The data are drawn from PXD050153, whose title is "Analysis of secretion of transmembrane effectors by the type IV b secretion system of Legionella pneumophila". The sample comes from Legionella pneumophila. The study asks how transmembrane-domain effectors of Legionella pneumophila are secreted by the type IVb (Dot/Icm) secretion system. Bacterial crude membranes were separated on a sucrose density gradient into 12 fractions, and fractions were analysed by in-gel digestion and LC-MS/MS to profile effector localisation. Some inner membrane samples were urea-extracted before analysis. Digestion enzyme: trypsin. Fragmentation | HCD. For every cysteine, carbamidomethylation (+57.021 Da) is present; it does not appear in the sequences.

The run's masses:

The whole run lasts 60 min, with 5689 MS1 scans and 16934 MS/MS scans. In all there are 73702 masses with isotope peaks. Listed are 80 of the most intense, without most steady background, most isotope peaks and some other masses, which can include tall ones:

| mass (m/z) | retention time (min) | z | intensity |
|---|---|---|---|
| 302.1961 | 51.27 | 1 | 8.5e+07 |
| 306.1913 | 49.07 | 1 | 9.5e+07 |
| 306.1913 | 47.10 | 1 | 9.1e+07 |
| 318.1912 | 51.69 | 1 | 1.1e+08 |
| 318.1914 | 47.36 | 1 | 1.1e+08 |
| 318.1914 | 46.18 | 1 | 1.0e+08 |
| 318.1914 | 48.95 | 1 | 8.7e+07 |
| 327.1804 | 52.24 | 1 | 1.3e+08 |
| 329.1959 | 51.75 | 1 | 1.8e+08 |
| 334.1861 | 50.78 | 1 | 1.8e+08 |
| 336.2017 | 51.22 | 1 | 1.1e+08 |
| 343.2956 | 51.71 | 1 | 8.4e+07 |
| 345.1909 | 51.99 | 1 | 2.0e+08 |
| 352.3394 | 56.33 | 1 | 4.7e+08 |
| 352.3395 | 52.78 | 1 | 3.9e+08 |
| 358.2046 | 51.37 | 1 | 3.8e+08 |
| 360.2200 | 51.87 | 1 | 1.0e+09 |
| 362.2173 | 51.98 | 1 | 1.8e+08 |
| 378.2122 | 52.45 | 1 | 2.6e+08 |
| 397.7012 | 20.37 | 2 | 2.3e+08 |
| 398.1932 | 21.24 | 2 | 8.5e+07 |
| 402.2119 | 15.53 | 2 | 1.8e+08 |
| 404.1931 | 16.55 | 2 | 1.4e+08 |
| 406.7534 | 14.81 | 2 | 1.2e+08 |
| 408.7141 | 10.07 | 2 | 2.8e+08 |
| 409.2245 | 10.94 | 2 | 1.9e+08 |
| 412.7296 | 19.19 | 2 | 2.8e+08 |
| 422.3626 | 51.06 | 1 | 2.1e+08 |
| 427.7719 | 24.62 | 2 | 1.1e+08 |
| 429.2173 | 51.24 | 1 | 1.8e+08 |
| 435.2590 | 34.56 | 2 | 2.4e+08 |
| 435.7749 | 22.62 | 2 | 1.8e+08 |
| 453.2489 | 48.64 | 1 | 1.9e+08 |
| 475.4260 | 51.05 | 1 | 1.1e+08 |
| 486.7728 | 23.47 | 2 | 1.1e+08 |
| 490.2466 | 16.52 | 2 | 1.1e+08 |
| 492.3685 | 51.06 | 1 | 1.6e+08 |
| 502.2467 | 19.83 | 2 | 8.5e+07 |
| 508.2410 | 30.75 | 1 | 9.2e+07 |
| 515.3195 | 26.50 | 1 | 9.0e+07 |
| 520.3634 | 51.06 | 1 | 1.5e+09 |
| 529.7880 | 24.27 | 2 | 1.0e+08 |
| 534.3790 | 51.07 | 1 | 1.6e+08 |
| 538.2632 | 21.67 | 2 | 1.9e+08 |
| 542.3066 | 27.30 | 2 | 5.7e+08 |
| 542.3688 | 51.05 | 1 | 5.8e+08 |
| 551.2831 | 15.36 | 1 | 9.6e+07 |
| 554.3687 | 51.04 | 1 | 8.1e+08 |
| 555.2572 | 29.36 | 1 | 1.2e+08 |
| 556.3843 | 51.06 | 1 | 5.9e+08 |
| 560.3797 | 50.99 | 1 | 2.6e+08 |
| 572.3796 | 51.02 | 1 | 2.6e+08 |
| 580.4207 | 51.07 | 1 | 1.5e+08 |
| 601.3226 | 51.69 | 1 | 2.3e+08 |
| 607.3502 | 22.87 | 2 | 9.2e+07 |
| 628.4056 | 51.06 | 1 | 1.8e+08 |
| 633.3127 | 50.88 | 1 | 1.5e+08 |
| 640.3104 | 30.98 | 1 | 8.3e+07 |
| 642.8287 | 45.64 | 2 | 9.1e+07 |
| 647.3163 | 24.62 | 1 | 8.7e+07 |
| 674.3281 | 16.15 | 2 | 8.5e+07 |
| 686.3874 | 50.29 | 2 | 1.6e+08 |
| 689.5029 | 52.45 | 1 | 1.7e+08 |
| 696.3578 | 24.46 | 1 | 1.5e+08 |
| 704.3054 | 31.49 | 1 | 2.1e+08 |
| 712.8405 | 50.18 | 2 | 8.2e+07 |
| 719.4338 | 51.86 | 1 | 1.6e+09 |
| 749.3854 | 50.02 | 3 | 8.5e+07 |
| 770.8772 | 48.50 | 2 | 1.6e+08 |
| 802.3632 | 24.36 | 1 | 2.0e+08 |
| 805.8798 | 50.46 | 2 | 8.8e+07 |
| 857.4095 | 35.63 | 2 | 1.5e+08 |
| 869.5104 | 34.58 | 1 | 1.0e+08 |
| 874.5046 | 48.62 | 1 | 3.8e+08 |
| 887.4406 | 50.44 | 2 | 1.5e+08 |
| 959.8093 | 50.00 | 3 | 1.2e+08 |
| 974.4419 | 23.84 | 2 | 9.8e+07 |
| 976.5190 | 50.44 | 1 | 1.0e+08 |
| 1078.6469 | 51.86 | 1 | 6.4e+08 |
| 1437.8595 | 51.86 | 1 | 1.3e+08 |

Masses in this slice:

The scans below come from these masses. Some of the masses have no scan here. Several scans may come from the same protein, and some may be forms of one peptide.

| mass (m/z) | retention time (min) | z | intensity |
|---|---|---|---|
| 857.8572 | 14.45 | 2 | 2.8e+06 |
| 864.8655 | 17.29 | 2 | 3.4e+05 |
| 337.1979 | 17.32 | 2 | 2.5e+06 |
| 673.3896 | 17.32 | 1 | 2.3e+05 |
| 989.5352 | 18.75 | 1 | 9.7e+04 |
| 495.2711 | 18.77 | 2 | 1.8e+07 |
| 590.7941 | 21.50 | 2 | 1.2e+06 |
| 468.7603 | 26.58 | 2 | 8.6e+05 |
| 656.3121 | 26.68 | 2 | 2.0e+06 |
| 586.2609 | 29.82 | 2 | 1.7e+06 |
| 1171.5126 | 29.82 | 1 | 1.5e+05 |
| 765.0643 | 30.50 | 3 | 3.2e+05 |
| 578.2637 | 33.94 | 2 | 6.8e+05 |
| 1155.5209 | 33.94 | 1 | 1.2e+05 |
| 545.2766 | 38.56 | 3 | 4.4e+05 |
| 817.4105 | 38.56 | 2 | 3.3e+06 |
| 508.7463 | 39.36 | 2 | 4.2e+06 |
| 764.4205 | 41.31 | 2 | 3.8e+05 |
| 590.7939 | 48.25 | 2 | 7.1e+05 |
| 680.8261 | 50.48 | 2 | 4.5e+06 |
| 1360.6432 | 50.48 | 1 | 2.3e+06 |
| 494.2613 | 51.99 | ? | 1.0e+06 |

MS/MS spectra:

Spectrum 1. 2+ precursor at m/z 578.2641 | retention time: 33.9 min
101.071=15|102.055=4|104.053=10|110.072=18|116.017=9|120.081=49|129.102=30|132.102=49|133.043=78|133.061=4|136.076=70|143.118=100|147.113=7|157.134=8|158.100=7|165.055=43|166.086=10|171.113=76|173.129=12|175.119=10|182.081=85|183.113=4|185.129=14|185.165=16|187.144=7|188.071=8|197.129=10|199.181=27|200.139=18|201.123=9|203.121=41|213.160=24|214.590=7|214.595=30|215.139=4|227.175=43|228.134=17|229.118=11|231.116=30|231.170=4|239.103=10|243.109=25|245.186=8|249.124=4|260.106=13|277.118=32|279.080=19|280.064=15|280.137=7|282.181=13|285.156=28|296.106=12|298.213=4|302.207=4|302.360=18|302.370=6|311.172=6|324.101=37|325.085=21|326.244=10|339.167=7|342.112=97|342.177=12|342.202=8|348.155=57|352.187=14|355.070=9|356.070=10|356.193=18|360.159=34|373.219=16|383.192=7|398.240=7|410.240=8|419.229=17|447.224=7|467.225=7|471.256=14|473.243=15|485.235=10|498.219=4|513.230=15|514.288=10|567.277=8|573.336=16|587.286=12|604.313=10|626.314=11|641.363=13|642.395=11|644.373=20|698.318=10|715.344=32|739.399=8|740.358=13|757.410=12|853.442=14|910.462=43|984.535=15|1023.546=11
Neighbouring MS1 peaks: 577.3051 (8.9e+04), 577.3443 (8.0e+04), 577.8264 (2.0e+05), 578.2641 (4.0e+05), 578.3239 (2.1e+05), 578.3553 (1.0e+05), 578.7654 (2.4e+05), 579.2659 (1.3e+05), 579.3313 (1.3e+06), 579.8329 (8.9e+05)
Assigned peaks: 101.07: Q immonium, 102.06: E immonium, 104.05: M immonium, 133.04: C(cam) immonium, 136.08: Y immonium, 182.08: y1, 203.12: a2, 231.12: b2, 324.10: y2-H2O, 342.11: y2, 342.18: int. NQV, 342.20: int. VEL, 356.19: int. LNQ, 360.16: b3, 473.24: b4, 485.24: int. ELNQ, 587.29: b5, 698.32: b6-NH3, 715.34: b6
Match: MVELNQVCY
Confidence: confident, 99%
Could also be: none close

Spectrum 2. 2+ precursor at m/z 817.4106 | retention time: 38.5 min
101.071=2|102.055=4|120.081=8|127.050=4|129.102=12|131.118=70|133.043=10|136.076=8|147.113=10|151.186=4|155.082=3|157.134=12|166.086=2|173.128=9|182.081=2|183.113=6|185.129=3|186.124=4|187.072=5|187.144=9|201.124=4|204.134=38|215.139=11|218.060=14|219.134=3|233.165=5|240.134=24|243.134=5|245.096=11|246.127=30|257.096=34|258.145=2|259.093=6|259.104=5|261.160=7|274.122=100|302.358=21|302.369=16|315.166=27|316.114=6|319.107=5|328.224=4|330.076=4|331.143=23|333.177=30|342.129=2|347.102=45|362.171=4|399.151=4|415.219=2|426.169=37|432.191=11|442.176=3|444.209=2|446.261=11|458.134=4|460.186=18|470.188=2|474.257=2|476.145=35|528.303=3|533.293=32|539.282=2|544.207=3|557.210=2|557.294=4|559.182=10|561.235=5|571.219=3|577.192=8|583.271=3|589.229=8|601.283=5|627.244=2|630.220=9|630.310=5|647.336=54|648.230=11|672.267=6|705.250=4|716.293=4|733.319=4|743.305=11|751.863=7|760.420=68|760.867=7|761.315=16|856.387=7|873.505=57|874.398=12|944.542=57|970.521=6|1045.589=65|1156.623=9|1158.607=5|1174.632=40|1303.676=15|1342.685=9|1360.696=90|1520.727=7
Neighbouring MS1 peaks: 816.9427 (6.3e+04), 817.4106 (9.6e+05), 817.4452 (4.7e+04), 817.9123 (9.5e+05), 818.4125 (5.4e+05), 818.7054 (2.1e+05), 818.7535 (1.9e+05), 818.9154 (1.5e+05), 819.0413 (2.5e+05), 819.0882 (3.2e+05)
Assigned peaks: 102.06: E immonium, 129.10: y1-H2O, 133.04: C(cam) immonium, 147.11: y1, 157.13: int. AL-CO, 173.13: int. SI-CO, 183.11: int. SI-H2O, 185.13: int. AL, 186.12: y2-H2O, 187.07: int. GE, 201.12: int. SI, 204.13: y2, 215.14: int. IE-CO, 218.06: int. CG, 243.13: int. IE, 246.13: a2, 259.09: int. EE, 274.12: b2, 315.17: y3-H2O, 316.11: int. GEE, 331.14: b3, 333.18: y3, 347.10: int. CGE, 415.22: int. ETAL, 432.19: a4, 442.18: b4-H2O, 444.21: int. NSIE, 446.26: y4, 460.19: b4, 476.15: int. CGEE, 533.29: y5, 561.24: a5, 571.22: b5-H2O, 589.23: b5, 630.31: y6-NH3, 647.34: y6, 672.27: b6-H2O, 733.32: a7, 743.31: b7-H2O, 751.86: y14-H2O++, 760.42: y7, 760.87: y14++, 761.32: b7, 856.39: b8-H2O, 873.51: y8, 874.40: b8, 944.54: y9, 1045.59: y10, 1156.62: y11-H2O, 1174.63: y11, 1303.68: y12, 1342.69: y13-H2O, 1360.70: y13, 1520.73: y14
Match: ICGEETALLNSIEGK
Confidence: confident, 99%
Could also be: none close

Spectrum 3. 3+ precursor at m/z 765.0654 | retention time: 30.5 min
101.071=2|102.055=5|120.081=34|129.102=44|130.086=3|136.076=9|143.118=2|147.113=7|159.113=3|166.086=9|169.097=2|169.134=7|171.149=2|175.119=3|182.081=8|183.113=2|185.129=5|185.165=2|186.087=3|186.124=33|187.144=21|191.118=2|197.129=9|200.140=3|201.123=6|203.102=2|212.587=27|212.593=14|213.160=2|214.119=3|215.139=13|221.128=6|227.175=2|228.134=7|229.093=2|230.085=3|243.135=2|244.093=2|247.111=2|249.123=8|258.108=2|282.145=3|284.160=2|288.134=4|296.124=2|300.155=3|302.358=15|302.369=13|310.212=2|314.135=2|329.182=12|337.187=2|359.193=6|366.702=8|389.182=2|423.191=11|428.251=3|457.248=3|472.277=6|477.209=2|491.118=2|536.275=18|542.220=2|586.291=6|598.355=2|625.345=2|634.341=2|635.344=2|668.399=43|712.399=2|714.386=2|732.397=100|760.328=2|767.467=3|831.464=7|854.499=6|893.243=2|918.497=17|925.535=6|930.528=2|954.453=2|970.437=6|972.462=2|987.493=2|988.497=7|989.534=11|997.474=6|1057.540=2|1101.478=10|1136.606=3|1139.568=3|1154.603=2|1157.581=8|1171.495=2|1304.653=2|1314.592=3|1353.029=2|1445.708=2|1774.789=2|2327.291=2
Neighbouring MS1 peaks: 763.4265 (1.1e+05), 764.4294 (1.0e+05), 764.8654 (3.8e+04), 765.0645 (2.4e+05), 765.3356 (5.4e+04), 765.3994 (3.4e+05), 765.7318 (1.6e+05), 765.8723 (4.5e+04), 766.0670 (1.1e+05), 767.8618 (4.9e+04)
Assigned peaks: 102.06: E immonium, 120.08: F immonium, 129.10: y1-H2O, 130.09: y1-NH3, 147.11: y1, 169.10: b2-NH3, 186.12: b2, 282.15: int. PTT-H2O, 284.16: int. SVP, 300.16: int. PTT, 310.21: int. PVI, 329.18: int. TIN, 359.19: y3-CH4SO, 366.70: y6++, 423.19: y3, 428.25: int. KPTT, 457.25: int. PVIM[+15.9949], 472.28: y4-CH4SO, 536.28: y4, 586.29: int. PVIM[+15.9949]E, 598.36: b6, 635.34: y5, 668.40: y6-CH4SO, 712.40: b7, 714.39: y6-H2O, 732.40: y6, 767.47: y7-CH4SO, 831.46: y7, 854.50: y8-CH4SO, 918.50: y8, 925.54: y9-CH4SO, 989.53: y9, 1136.61: y10, 1139.57: b11-H2O, 1157.58: b11, 1304.65: b12
Match: GKPTTINNTETFASVPVIM[+15.9949]EK
Confidence: confident, 99%
Could also be: none close

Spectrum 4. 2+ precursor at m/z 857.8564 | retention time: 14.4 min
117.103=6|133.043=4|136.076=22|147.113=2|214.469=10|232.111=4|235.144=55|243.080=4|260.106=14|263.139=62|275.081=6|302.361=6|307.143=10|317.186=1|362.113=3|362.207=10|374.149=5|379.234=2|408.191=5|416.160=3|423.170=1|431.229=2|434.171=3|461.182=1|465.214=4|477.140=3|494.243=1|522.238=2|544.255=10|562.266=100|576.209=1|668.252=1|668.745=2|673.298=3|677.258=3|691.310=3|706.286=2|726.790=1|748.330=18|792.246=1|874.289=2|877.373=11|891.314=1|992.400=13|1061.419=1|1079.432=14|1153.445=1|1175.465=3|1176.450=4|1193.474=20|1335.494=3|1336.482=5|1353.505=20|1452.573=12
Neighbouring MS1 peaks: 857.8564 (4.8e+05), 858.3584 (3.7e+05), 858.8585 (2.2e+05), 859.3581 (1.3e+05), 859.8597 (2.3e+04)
Assigned peaks: 133.04: C(cam) immonium, 136.08: Y immonium, 147.11: y1, 232.11: int. VC-CO, 235.14: a2, 260.11: int. VC, 263.14: b2, 275.08: int. CN, 307.14: y2, 362.11: int. CNS, 362.21: b3, 374.15: int. VCN, 408.19: y3, 416.16: int. PGTC, 461.18: int. VCNS, 465.21: y4, 477.14: int. CNSD, 494.24: a4, 522.24: b4, 544.26: y5-H2O, 562.27: y5, 668.25: y12-H2O++, 668.75: y12-NH3++, 673.30: y6-H2O, 677.26: y12++, 691.31: y6, 706.29: b6-NH3, 726.79: y13++, 748.33: y7, 877.37: y8, 992.40: y9, 1061.42: y10-H2O, 1079.43: y10, 1153.45: b10, 1175.47: y11-H2O, 1176.45: y11-NH3, 1193.47: y11, 1335.49: y12-H2O, 1336.48: y12-NH3, 1353.51: y12, 1452.57: y13
Match: YVVCNSDEGEPGTCK
Confidence: confident, 99%
Could also be: none close

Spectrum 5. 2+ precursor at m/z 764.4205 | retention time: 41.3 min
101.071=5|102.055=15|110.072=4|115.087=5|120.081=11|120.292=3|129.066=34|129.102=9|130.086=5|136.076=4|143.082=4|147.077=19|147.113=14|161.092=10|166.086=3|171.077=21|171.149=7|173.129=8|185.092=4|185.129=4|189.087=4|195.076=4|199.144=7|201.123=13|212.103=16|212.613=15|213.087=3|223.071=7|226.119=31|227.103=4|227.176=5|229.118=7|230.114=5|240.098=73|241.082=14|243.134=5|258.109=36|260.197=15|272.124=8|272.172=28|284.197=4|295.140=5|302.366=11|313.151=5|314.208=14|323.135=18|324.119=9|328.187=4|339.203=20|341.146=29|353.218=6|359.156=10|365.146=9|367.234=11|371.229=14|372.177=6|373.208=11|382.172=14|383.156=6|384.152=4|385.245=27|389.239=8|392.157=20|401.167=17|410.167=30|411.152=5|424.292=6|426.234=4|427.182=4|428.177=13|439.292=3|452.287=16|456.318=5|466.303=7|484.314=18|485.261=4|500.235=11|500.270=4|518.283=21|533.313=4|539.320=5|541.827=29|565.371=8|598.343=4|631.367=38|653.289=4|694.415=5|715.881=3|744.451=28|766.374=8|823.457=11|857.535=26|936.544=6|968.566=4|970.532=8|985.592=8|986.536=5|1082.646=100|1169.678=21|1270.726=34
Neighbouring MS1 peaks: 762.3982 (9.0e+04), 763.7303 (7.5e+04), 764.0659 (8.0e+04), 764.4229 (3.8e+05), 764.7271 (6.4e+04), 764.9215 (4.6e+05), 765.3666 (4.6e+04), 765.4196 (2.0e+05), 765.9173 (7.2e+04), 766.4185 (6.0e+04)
Assigned peaks: 101.07: Q immonium, 102.06: a1, 129.10: y1-H2O, 130.09: y1-NH3, 147.11: y1, 161.09: int. TS-CO, 171.08: int. TS-H2O, 185.09: int. SP, 189.09: int. TS, 226.12: int. PQ, 227.18: int. LI, 230.11: a2, 240.10: b2-H2O, 241.08: b2-NH3, 243.13: int. IE, 258.11: b2, 260.20: y2, 295.14: int. SPQ-H2O, 313.15: int. SPQ, 339.20: int. PQL, 341.15: b3-H2O, 359.16: b3, 371.23: y3-H2O, 372.18: int. IEE, 389.24: y3, 426.23: int. SPQL, 428.18: b4-H2O, 452.29: int. PQLI, 485.26: int. IIEE, 500.27: y4-H2O, 518.28: y4, 533.31: y9-NH3++, 541.83: y9++, 565.37: int. PQLII, 631.37: y5, 653.29: b6-H2O, 694.42: int. PQLIIE, 744.45: y6, 766.37: b7-H2O, 857.54: y7, 968.57: y8-NH3, 985.59: y8, 1082.65: y9, 1169.68: y10, 1270.73: y11
Match: EQTSPQLIIEELK
Confidence: confident, 99%
Could also be: none close

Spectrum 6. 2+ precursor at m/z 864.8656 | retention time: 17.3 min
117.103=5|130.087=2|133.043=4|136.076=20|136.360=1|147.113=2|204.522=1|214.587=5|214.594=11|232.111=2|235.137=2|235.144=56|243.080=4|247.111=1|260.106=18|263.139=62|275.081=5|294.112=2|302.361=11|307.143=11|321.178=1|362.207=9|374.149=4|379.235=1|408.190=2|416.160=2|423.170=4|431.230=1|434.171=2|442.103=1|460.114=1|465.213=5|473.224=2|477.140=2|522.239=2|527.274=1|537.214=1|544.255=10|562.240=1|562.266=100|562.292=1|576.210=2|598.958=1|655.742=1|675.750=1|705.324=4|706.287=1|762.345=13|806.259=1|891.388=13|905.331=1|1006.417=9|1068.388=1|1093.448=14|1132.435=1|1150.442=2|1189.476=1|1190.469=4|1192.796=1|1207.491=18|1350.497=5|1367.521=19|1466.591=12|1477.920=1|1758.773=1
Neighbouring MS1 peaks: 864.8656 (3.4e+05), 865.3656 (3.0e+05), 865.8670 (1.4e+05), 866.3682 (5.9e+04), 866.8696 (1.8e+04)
Relative to scan 4, this peptide measures about 14.02 Da heavier. The peaks in common include that scan's b2, b3, b4, y1, y2, y3, y4 and y5. Moved by the same mass: that scan's y6 to 705.32, y7 to 762.35, y8 to 891.39, y9 to 1006.42, y10 to 1093.45.
Assigned peaks: 130.09: y1-NH3, 133.04: C(cam) immonium, 136.08: Y immonium, 147.11: y1, 232.11: int. VC-CO, 235.14: a2, 260.11: int. VC, 263.14: b2, 275.08: int. CN, 307.14: y2, 362.21: b3, 374.15: int. VCN, 408.19: y3, 416.16: int. PGTC, 465.21: y4, 477.14: int. CNSD, 522.24: b4, 544.26: y5-H2O, 562.27: y5, 675.75: y12-NH3++, 705.32: y6, 706.29: b6-NH3, 762.35: y7, 891.39: y8, 1006.42: y9, 1093.45: y10, 1150.44: b10-NH3, 1189.48: y11-H2O, 1190.47: y11-NH3, 1207.49: y11, 1350.50: y12-NH3, 1367.52: y12, 1466.59: y13
Match: YVVCNSDEGE[+14.0157]PGTCK
Confidence: probable, 90%
Could also be: none close

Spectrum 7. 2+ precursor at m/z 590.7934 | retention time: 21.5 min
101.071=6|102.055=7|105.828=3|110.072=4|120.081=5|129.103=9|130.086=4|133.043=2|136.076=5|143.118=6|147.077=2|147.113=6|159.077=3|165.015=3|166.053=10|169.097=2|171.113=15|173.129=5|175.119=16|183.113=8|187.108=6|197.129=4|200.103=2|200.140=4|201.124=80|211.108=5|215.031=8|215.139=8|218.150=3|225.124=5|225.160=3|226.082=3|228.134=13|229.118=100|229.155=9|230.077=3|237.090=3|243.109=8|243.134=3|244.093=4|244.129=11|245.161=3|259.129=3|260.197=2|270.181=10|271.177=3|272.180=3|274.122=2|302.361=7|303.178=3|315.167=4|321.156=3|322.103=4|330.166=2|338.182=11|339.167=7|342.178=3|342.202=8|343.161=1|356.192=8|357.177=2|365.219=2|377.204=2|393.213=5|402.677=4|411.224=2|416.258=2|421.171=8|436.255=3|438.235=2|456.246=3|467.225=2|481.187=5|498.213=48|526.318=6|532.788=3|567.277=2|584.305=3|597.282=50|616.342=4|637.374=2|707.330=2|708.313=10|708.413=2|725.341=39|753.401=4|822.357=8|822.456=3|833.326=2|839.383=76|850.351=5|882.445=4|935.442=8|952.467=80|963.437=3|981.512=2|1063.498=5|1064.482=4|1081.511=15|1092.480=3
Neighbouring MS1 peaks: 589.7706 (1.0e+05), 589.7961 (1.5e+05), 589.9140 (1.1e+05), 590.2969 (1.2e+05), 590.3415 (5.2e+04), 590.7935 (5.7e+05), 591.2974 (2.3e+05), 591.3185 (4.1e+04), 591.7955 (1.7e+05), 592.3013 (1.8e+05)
Assigned peaks: 101.07: Q immonium, 102.06: E immonium, 133.04: C(cam) immonium, 136.08: Y immonium, 175.12: y1, 200.14: int. LN-CO, 201.12: a2, 211.11: b2-H2O, 215.14: int. EL-CO, 225.12: int. EL-H2O, 228.13: int. LN, 229.12: b2, 243.11: int. NQ, 243.13: int. EL, 321.16: y2-NH3, 338.18: y2, 339.17: int. ELN-H2O, 342.18: int. NQV, 342.20: b3, 356.19: int. LNQ, 357.18: int. ELN, 438.24: b4-H2O, 456.25: b4, 481.19: y3-NH3, 498.21: y3, 567.28: b5-NH3, 584.31: b5, 597.28: y4, 708.31: y5-NH3, 725.34: y5, 822.36: y6-NH3, 839.38: y6, 935.44: y7-NH3, 952.47: y7, 1063.50: y8-H2O, 1064.48: y8-NH3, 1081.51: y8
Match: VELNQVCYR
Confidence: confident, 99%
Could also be: none close

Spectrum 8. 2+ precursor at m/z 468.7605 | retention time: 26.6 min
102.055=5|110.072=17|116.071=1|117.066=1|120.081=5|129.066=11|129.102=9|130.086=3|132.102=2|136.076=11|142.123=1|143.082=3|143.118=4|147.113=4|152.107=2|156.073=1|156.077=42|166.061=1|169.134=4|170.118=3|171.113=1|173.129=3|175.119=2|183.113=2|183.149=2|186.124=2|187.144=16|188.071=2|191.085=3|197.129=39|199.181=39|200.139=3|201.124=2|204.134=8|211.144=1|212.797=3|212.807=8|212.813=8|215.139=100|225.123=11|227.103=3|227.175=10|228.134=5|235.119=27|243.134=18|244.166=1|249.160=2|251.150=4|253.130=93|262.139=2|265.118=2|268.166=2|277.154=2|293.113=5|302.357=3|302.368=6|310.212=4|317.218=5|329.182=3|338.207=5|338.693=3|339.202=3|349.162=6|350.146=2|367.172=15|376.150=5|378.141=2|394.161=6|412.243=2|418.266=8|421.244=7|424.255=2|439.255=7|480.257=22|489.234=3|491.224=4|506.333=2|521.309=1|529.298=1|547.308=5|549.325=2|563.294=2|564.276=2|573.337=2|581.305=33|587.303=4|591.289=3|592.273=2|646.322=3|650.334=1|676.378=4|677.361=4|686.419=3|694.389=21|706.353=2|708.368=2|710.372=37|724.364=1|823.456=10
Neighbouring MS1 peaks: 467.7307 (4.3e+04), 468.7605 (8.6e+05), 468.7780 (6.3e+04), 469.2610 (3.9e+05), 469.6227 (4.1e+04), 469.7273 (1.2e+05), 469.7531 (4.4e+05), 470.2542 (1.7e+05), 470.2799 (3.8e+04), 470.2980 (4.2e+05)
Assigned peaks: 102.06: a1, 110.07: H immonium, 156.08: y1, 199.18: int. IL-CO, 200.14: int. LN-CO, 215.14: a2, 225.12: b2-H2O, 227.18: int. IL, 228.13: int. LN, 235.12: y2-H2O, 243.13: b2, 253.13: y2, 329.18: int. TLN, 338.21: b3-H2O, 338.69: y6-H2O++, 349.16: y3-H2O, 350.15: y3-NH3, 367.17: y3, 439.26: b4-H2O, 480.26: y4, 563.29: y5-H2O, 564.28: y5-NH3, 581.31: y5, 676.38: y6-H2O, 677.36: y6-NH3, 694.39: y6
Match: EILTLNPH
Confidence: confident, 99%
Could also be: none close

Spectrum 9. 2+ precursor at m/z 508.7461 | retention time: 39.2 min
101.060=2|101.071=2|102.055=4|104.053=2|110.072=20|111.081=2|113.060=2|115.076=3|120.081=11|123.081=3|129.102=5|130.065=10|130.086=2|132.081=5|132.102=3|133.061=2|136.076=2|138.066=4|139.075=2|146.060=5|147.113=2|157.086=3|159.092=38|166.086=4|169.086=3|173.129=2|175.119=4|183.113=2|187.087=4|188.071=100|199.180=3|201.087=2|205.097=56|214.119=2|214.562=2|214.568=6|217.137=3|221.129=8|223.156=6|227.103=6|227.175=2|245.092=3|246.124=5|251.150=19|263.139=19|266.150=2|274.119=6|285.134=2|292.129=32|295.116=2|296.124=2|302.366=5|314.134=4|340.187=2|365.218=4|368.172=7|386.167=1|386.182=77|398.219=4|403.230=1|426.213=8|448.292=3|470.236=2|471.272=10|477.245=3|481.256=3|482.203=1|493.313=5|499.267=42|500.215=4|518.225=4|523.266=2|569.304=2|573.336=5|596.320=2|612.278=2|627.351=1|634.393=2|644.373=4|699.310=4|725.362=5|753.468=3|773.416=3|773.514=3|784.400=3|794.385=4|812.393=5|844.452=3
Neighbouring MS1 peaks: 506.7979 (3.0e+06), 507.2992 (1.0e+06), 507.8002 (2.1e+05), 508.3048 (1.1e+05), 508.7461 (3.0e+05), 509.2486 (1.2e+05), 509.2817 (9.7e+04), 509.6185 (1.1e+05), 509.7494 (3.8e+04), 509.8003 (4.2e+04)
Assigned peaks: 102.06: E immonium, 110.07: H immonium, 120.08: F immonium, 159.09: W immonium, 187.09: y1-H2O, 205.10: y1, 221.13: a2, 223.16: int. HL-CO, 227.10: int. PE, 251.15: int. HL, 274.12: y2-H2O, 285.13: int. FH, 292.13: y2, 296.12: int. PES-H2O, 314.13: int. PES, 340.19: int. LPE, 368.17: b3-H2O, 386.18: b3, 398.22: int. FHL, 471.27: a4, 477.25: int. HLPE, 481.26: b4-H2O, 499.27: b4, 500.22: y4-H2O, 518.23: y4, 596.32: b5, 725.36: b6, 784.40: a7, 794.39: b7-H2O, 812.39: b7
Match: TFHLPESW
Confidence: confident, 98%
Could also be: none close

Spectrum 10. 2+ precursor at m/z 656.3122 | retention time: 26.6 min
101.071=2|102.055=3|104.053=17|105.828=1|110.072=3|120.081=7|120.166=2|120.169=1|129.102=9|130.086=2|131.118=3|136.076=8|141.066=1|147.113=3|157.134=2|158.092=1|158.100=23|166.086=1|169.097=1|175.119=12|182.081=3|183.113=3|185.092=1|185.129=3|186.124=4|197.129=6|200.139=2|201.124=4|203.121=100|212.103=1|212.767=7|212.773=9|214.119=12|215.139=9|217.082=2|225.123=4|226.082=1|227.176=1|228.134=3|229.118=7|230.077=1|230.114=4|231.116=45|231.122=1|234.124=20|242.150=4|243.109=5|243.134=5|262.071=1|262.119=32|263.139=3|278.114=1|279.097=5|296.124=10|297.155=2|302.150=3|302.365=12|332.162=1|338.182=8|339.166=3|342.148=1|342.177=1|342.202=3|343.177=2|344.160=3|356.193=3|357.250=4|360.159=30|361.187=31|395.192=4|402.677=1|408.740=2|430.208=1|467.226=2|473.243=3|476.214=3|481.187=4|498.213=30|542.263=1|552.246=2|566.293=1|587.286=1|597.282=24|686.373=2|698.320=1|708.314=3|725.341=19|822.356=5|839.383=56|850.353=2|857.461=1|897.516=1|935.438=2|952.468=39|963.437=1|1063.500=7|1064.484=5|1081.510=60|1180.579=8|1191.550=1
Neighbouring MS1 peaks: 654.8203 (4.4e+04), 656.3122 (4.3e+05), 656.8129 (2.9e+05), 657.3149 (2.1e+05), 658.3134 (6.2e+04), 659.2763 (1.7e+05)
Compared with scan 7, the neutral mass is about 131.04 Da heavier. Recurring here: scan 7's y1, y2, y3, y4, y5, y6, y7 and y8. Moved by the same mass: that scan's b2 to 360.16 (b3 here), b3 to 473.24 (b4 here), b4 to 587.29 (b5 here).
Assigned peaks: 101.07: Q immonium, 102.06: E immonium, 104.05: M immonium, 136.08: Y immonium, 158.09: y1-NH3, 175.12: y1, 200.14: int. LN-CO, 201.12: int. VE-CO, 203.12: a2, 215.14: int. EL-CO, 225.12: int. EL-H2O, 228.13: int. LN, 229.12: int. VE, 231.12: b2, 243.11: int. NQ, 243.13: int. EL, 332.16: a3, 338.18: y2, 342.15: b3-H2O, 342.18: int. NQV, 342.20: int. VEL, 356.19: int. LNQ, 360.16: b3, 473.24: b4, 481.19: y3-NH3, 498.21: y3, 587.29: b5, 597.28: y4, 698.32: b6-NH3, 708.31: y5-NH3, 725.34: y5, 822.36: y6-NH3, 839.38: y6, 935.44: y7-NH3, 952.47: y7, 1063.50: y8-H2O, 1064.48: y8-NH3, 1081.51: y8, 1180.58: y9
Match: MVELNQVCYR
Confidence: confident, 99%
Could also be: none close

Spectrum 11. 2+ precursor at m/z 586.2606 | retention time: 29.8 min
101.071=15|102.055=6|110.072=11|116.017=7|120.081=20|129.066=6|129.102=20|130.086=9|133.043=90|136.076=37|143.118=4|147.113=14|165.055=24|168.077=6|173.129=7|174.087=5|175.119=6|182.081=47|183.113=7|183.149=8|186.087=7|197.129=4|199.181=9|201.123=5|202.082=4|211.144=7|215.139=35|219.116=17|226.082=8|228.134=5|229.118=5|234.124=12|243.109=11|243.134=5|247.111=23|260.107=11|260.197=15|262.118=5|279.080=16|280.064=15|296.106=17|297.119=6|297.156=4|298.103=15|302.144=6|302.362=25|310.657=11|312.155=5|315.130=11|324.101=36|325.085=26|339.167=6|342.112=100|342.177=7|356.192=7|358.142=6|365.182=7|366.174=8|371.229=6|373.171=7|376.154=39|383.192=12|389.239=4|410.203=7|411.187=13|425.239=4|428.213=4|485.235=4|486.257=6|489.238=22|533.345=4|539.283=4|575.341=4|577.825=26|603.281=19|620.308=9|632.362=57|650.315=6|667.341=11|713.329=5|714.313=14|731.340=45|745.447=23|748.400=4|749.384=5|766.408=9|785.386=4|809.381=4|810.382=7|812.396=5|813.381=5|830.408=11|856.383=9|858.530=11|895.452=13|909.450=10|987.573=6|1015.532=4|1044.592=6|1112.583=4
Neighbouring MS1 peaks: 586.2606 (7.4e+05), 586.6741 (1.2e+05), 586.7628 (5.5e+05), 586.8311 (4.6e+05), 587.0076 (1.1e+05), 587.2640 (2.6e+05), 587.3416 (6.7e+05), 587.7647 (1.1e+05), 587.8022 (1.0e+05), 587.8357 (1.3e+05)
Relative to scan 1, the neutral mass is about 15.99 Da heavier. The peaks in common include that scan's y1 and y2. Moved by the same mass: that scan's b2 to 247.11, b3 to 376.15, b4 to 489.24, b5 to 603.28, b6 to 731.34.
Assigned peaks: 101.07: Q immonium, 102.06: E immonium, 133.04: C(cam) immonium, 136.08: Y immonium, 182.08: y1, 183.11: b2-CH4SO, 219.12: a2, 247.11: b2, 312.16: b3-CH4SO, 324.10: y2-H2O, 342.11: y2, 342.18: int. NQV, 356.19: int. LNQ, 358.14: b3-H2O, 376.15: b3, 425.24: b4-CH4SO, 485.24: int. ELNQ, 489.24: b4, 539.28: b5-CH4SO, 603.28: b5, 667.34: b6-CH4SO, 713.33: b6-H2O, 714.31: b6-NH3, 731.34: b6, 766.41: b7-CH4SO, 812.40: b7-H2O, 813.38: b7-NH3, 830.41: b7
Match: M[+15.9949]VELNQVCY
Confidence: confident, 99%
Could also be: none close

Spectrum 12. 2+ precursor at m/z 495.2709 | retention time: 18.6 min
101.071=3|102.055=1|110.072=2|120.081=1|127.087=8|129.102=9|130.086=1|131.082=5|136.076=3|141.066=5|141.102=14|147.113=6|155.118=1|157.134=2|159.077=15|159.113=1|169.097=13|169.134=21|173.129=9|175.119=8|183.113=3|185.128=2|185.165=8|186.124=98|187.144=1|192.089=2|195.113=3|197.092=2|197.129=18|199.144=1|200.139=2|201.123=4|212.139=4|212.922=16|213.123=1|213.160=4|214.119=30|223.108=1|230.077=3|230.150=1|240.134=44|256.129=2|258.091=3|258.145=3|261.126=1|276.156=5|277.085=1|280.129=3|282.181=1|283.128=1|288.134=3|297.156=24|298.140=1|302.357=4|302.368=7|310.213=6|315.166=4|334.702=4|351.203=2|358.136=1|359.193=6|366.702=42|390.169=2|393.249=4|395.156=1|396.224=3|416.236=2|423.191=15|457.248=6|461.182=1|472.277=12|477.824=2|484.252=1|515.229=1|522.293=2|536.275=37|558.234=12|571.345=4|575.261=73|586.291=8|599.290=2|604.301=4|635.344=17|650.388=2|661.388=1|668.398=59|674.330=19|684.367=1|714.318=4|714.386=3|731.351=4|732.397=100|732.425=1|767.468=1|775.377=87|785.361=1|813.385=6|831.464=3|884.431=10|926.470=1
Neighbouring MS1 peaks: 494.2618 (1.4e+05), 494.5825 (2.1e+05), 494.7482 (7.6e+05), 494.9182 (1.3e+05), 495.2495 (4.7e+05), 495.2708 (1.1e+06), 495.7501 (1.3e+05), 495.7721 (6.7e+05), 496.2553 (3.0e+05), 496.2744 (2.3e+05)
Compared with scan 3, this peptide measures about 1303.65 Da lighter. The peaks in common include scan 3's y1, y3, y4, y5, y6, y6++ and y7.
Assigned peaks: 102.06: E immonium, 129.10: y1-H2O, 130.09: y1-NH3, 131.08: a2, 141.07: b2-H2O, 147.11: y1, 159.08: b2, 230.15: a3, 240.13: b3-H2O, 258.15: b3, 276.16: y2, 310.21: int. PVI, 334.70: y6-CH4SO++, 359.19: y3-CH4SO, 366.70: y6++, 390.17: int. IM[+15.9949]E, 416.24: y7++, 423.19: y3, 457.25: int. PVIM[+15.9949], 472.28: y4-CH4SO, 536.28: y4, 571.35: y5-CH4SO, 586.29: int. PVIM[+15.9949]E, 635.34: y5, 650.39: b7-CH4SO, 668.40: y6-CH4SO, 714.39: b7, 732.40: y6, 767.47: y7-CH4SO, 831.46: y7
Match: ASVPVIM[+15.9949]EK
Confidence: confident, 99%
Could also be: none close

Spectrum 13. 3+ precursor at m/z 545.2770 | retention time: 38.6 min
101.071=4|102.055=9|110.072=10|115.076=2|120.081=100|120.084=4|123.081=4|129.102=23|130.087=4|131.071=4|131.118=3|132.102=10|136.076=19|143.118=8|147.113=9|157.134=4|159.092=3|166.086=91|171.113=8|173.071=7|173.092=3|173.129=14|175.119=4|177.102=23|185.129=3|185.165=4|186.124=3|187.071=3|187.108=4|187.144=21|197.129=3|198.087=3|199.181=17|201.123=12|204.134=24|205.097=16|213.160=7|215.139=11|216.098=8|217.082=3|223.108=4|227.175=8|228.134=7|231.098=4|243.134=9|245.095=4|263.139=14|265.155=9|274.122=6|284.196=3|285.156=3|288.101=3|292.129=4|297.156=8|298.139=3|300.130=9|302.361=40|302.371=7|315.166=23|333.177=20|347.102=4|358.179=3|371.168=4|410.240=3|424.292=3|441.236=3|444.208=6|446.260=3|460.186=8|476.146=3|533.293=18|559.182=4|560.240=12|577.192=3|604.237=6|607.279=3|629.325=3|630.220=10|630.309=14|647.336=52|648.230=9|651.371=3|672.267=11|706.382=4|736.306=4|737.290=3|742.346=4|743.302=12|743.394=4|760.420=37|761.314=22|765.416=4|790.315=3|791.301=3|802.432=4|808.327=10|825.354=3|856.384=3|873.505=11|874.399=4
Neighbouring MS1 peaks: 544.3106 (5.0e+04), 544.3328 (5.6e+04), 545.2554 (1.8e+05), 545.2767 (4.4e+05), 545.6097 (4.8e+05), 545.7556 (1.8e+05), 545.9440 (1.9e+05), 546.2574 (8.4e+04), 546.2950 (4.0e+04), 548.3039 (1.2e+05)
Same neutral mass as scan 2, at another charge and at about the same time. Shared peaks include scan 2's y1, y2, y3, y4, y5, y6, y7 and y8.
Assigned peaks: 102.06: E immonium, 129.10: y1-H2O, 130.09: y1-NH3, 147.11: y1, 186.12: y2-H2O, 187.11: y2-NH3, 204.13: y2, 274.12: b2, 315.17: y3-H2O, 333.18: y3, 347.10: int. CGE, 444.21: int. NSIE, 446.26: y4, 460.19: b4, 476.15: int. CGEE, 533.29: y5, 629.33: y6-H2O, 630.31: y6-NH3, 647.34: y6, 672.27: b6-H2O, 743.30: b7-H2O, 743.39: y7-NH3, 760.42: y7, 761.31: b7, 856.38: b8-H2O, 873.51: y8, 874.40: b8
Match: ICGEETALLNSIEGK
Confidence: confident, 99%
Could also be: none close

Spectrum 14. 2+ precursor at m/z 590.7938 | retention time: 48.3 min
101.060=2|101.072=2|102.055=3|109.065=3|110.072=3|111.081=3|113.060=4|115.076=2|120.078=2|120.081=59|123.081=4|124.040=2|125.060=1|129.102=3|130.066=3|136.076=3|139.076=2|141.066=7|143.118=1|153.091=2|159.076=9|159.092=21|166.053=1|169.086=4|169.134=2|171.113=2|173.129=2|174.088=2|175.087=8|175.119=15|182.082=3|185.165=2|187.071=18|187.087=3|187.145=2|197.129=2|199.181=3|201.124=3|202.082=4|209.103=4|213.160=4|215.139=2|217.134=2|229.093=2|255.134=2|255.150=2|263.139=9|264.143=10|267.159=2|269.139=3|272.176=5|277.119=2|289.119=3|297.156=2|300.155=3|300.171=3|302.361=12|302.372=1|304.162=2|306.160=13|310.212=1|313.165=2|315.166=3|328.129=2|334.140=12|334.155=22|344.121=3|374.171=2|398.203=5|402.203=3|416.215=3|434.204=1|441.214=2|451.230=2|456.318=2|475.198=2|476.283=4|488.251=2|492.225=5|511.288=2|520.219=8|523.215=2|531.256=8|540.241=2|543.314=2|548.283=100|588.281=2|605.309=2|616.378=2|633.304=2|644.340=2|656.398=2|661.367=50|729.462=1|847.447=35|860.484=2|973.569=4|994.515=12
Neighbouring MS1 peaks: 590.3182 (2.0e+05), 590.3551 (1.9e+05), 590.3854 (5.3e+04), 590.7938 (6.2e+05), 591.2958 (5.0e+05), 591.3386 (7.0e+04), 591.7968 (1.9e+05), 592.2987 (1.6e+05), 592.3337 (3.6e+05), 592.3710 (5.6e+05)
Assigned peaks: 102.06: E immonium, 120.08: F immonium, 159.08: a2, 159.09: W immonium, 175.12: y1, 187.07: b2, 272.18: int. WL-CO, 277.12: int. EF, 300.17: int. WL, 304.16: y2, 306.16: int. FW-CO, 334.14: b3, 334.16: int. FW, 374.17: int. PFE, 434.20: y3-NH3, 451.23: y3, 492.23: a4, 520.22: b4, 531.26: y4-NH3, 548.28: y4, 605.31: a5, 633.30: b5, 644.34: y5-NH3, 661.37: y5, 847.45: y6, 994.52: y7
Match: GEFWLPFER
Confidence: confident, 99%
Could also be: none close

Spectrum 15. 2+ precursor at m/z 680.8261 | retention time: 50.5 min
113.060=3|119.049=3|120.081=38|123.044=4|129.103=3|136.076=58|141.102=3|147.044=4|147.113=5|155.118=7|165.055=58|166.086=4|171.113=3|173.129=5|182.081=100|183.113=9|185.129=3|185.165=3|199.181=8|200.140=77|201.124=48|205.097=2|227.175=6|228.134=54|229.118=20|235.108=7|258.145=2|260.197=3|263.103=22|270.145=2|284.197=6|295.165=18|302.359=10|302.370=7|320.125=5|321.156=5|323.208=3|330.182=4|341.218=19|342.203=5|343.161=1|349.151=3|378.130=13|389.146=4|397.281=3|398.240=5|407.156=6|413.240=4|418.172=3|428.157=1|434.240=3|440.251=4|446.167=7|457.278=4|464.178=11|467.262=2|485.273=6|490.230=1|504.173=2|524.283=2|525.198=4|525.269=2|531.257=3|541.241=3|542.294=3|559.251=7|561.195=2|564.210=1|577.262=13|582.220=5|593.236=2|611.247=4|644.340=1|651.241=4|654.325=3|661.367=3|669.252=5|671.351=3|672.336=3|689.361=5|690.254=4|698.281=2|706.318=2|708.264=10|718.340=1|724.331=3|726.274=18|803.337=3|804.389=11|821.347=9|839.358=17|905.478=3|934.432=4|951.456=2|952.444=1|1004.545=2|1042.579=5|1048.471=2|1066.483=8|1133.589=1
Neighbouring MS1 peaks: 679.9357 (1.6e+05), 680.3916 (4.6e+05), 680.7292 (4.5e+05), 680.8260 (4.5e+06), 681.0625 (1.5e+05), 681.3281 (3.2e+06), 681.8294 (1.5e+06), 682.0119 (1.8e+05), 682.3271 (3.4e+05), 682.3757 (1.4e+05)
Assigned peaks: 120.08: F immonium, 136.08: Y immonium, 171.11: int. LG, 182.08: y1, 199.18: int. IL-CO, 200.14: a2, 201.12: int. DL-CO, 205.10: int. GF, 227.18: int. IL, 228.13: b2, 229.12: int. DL, 235.11: int. FD-CO, 258.15: int. LGS, 263.10: int. FD, 284.20: int. ILG, 295.17: y2, 320.13: int. GFD, 323.21: b3-H2O, 341.22: b3, 349.15: int. GSGF, 378.13: int. DFD, 398.24: b4, 407.16: int. SGFD, 457.28: a5, 467.26: b5-H2O, 485.27: b5, 524.28: b6-H2O, 525.20: int. FDFD, 525.27: b6-NH3, 542.29: b6, 661.37: a7, 671.35: b7-H2O, 672.34: b7-NH3, 689.36: b7, 804.39: b8, 934.43: b9-NH3, 951.46: b9, 1048.47: b10-H2O, 1066.48: b10
Match: NILGSGFDFDLY
Confidence: confident, 99%
Could also be: none close

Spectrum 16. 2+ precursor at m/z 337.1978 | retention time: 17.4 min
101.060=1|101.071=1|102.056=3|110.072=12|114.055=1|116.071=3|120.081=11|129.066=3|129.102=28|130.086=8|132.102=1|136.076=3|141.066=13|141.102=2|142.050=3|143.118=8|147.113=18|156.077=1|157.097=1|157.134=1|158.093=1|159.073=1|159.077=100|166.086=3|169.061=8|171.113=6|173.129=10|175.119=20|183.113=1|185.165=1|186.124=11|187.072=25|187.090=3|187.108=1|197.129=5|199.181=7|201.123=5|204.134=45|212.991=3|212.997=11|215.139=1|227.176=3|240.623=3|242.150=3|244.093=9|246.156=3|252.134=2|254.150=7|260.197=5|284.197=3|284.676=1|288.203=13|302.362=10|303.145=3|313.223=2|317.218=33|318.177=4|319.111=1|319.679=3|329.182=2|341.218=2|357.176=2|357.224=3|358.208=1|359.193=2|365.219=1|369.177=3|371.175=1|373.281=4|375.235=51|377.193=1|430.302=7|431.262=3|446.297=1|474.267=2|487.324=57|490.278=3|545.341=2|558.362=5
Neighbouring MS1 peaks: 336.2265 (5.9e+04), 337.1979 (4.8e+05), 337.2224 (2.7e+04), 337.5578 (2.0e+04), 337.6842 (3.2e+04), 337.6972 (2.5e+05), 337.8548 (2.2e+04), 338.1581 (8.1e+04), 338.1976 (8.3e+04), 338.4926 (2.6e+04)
Assigned peaks: 101.07: int. AG-CO, 129.07: int. AG, 129.10: y1-H2O, 130.09: y1-NH3, 143.12: int. GL-CO, 147.11: y1, 159.08: a2, 169.06: b2-H2O, 171.11: int. GL, 186.12: y2-H2O, 187.07: b2, 187.11: y2-NH3, 199.18: int. LL-CO, 204.13: y2, 227.18: int. LL, 242.15: int. AGL, 244.09: b3, 284.20: int. GLL, 317.22: y3, 329.18: a4, 341.22: int. GLLG, 357.18: b4, 430.30: y4, 487.32: y5, 558.36: y6
Match: DAGLLGK
Confidence: confident, 99%
Could also be: none close

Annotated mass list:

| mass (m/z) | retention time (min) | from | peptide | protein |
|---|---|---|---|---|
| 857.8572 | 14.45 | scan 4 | YVVCNSDEGEPGTCK | nuoF |
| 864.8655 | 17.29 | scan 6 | YVVCNSDEGE[+14.0157]PGTCK | nuoF |
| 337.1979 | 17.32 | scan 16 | DAGLLGK | nuoF |
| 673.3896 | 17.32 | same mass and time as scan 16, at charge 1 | DAGLLGK | nuoF |
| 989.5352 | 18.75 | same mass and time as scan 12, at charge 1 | ASVPVIM[+15.9949]EK | nuoF |
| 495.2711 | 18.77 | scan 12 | ASVPVIM[+15.9949]EK | nuoF |
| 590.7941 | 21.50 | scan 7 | VELNQVCYR | nuoF |
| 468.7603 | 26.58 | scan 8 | EILTLNPH | nuoF |
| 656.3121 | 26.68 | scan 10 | MVELNQVCYR | nuoF |
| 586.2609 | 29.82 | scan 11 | M[+15.9949]VELNQVCY | nuoF |
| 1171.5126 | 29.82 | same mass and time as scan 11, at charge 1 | M[+15.9949]VELNQVCY | nuoF |
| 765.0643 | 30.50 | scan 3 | GKPTTINNTETFASVPVIM[+15.9949]EK | nuoF |
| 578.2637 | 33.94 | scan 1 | MVELNQVCY | nuoF |
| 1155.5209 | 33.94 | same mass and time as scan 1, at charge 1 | MVELNQVCY | nuoF |
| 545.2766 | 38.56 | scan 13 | ICGEETALLNSIEGK | nuoF |
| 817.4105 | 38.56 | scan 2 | ICGEETALLNSIEGK | nuoF |
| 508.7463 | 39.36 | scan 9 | TFHLPESW | nuoF |
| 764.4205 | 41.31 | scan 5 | EQTSPQLIIEELK | nuoF |
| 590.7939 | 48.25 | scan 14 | GEFWLPFER | nuoF |
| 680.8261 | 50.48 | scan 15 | NILGSGFDFDLY | nuoF |
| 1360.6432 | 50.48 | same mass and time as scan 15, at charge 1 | NILGSGFDFDLY | nuoF |
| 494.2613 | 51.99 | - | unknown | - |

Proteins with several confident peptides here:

- Scans 1, 2, 3, 4, 5, 6, 7, 8, 9, 10, 11, 12, 13, 14, 15 and 16: 13 peptides of NADH-quinone oxidoreductase subunit F (nuoF, A0AAN5PGK9). These scans cover residues 4-21, 41-53, 83-97, 100-107, 131-139, 149-167, 176-190 and 208-228 of its 428 residues.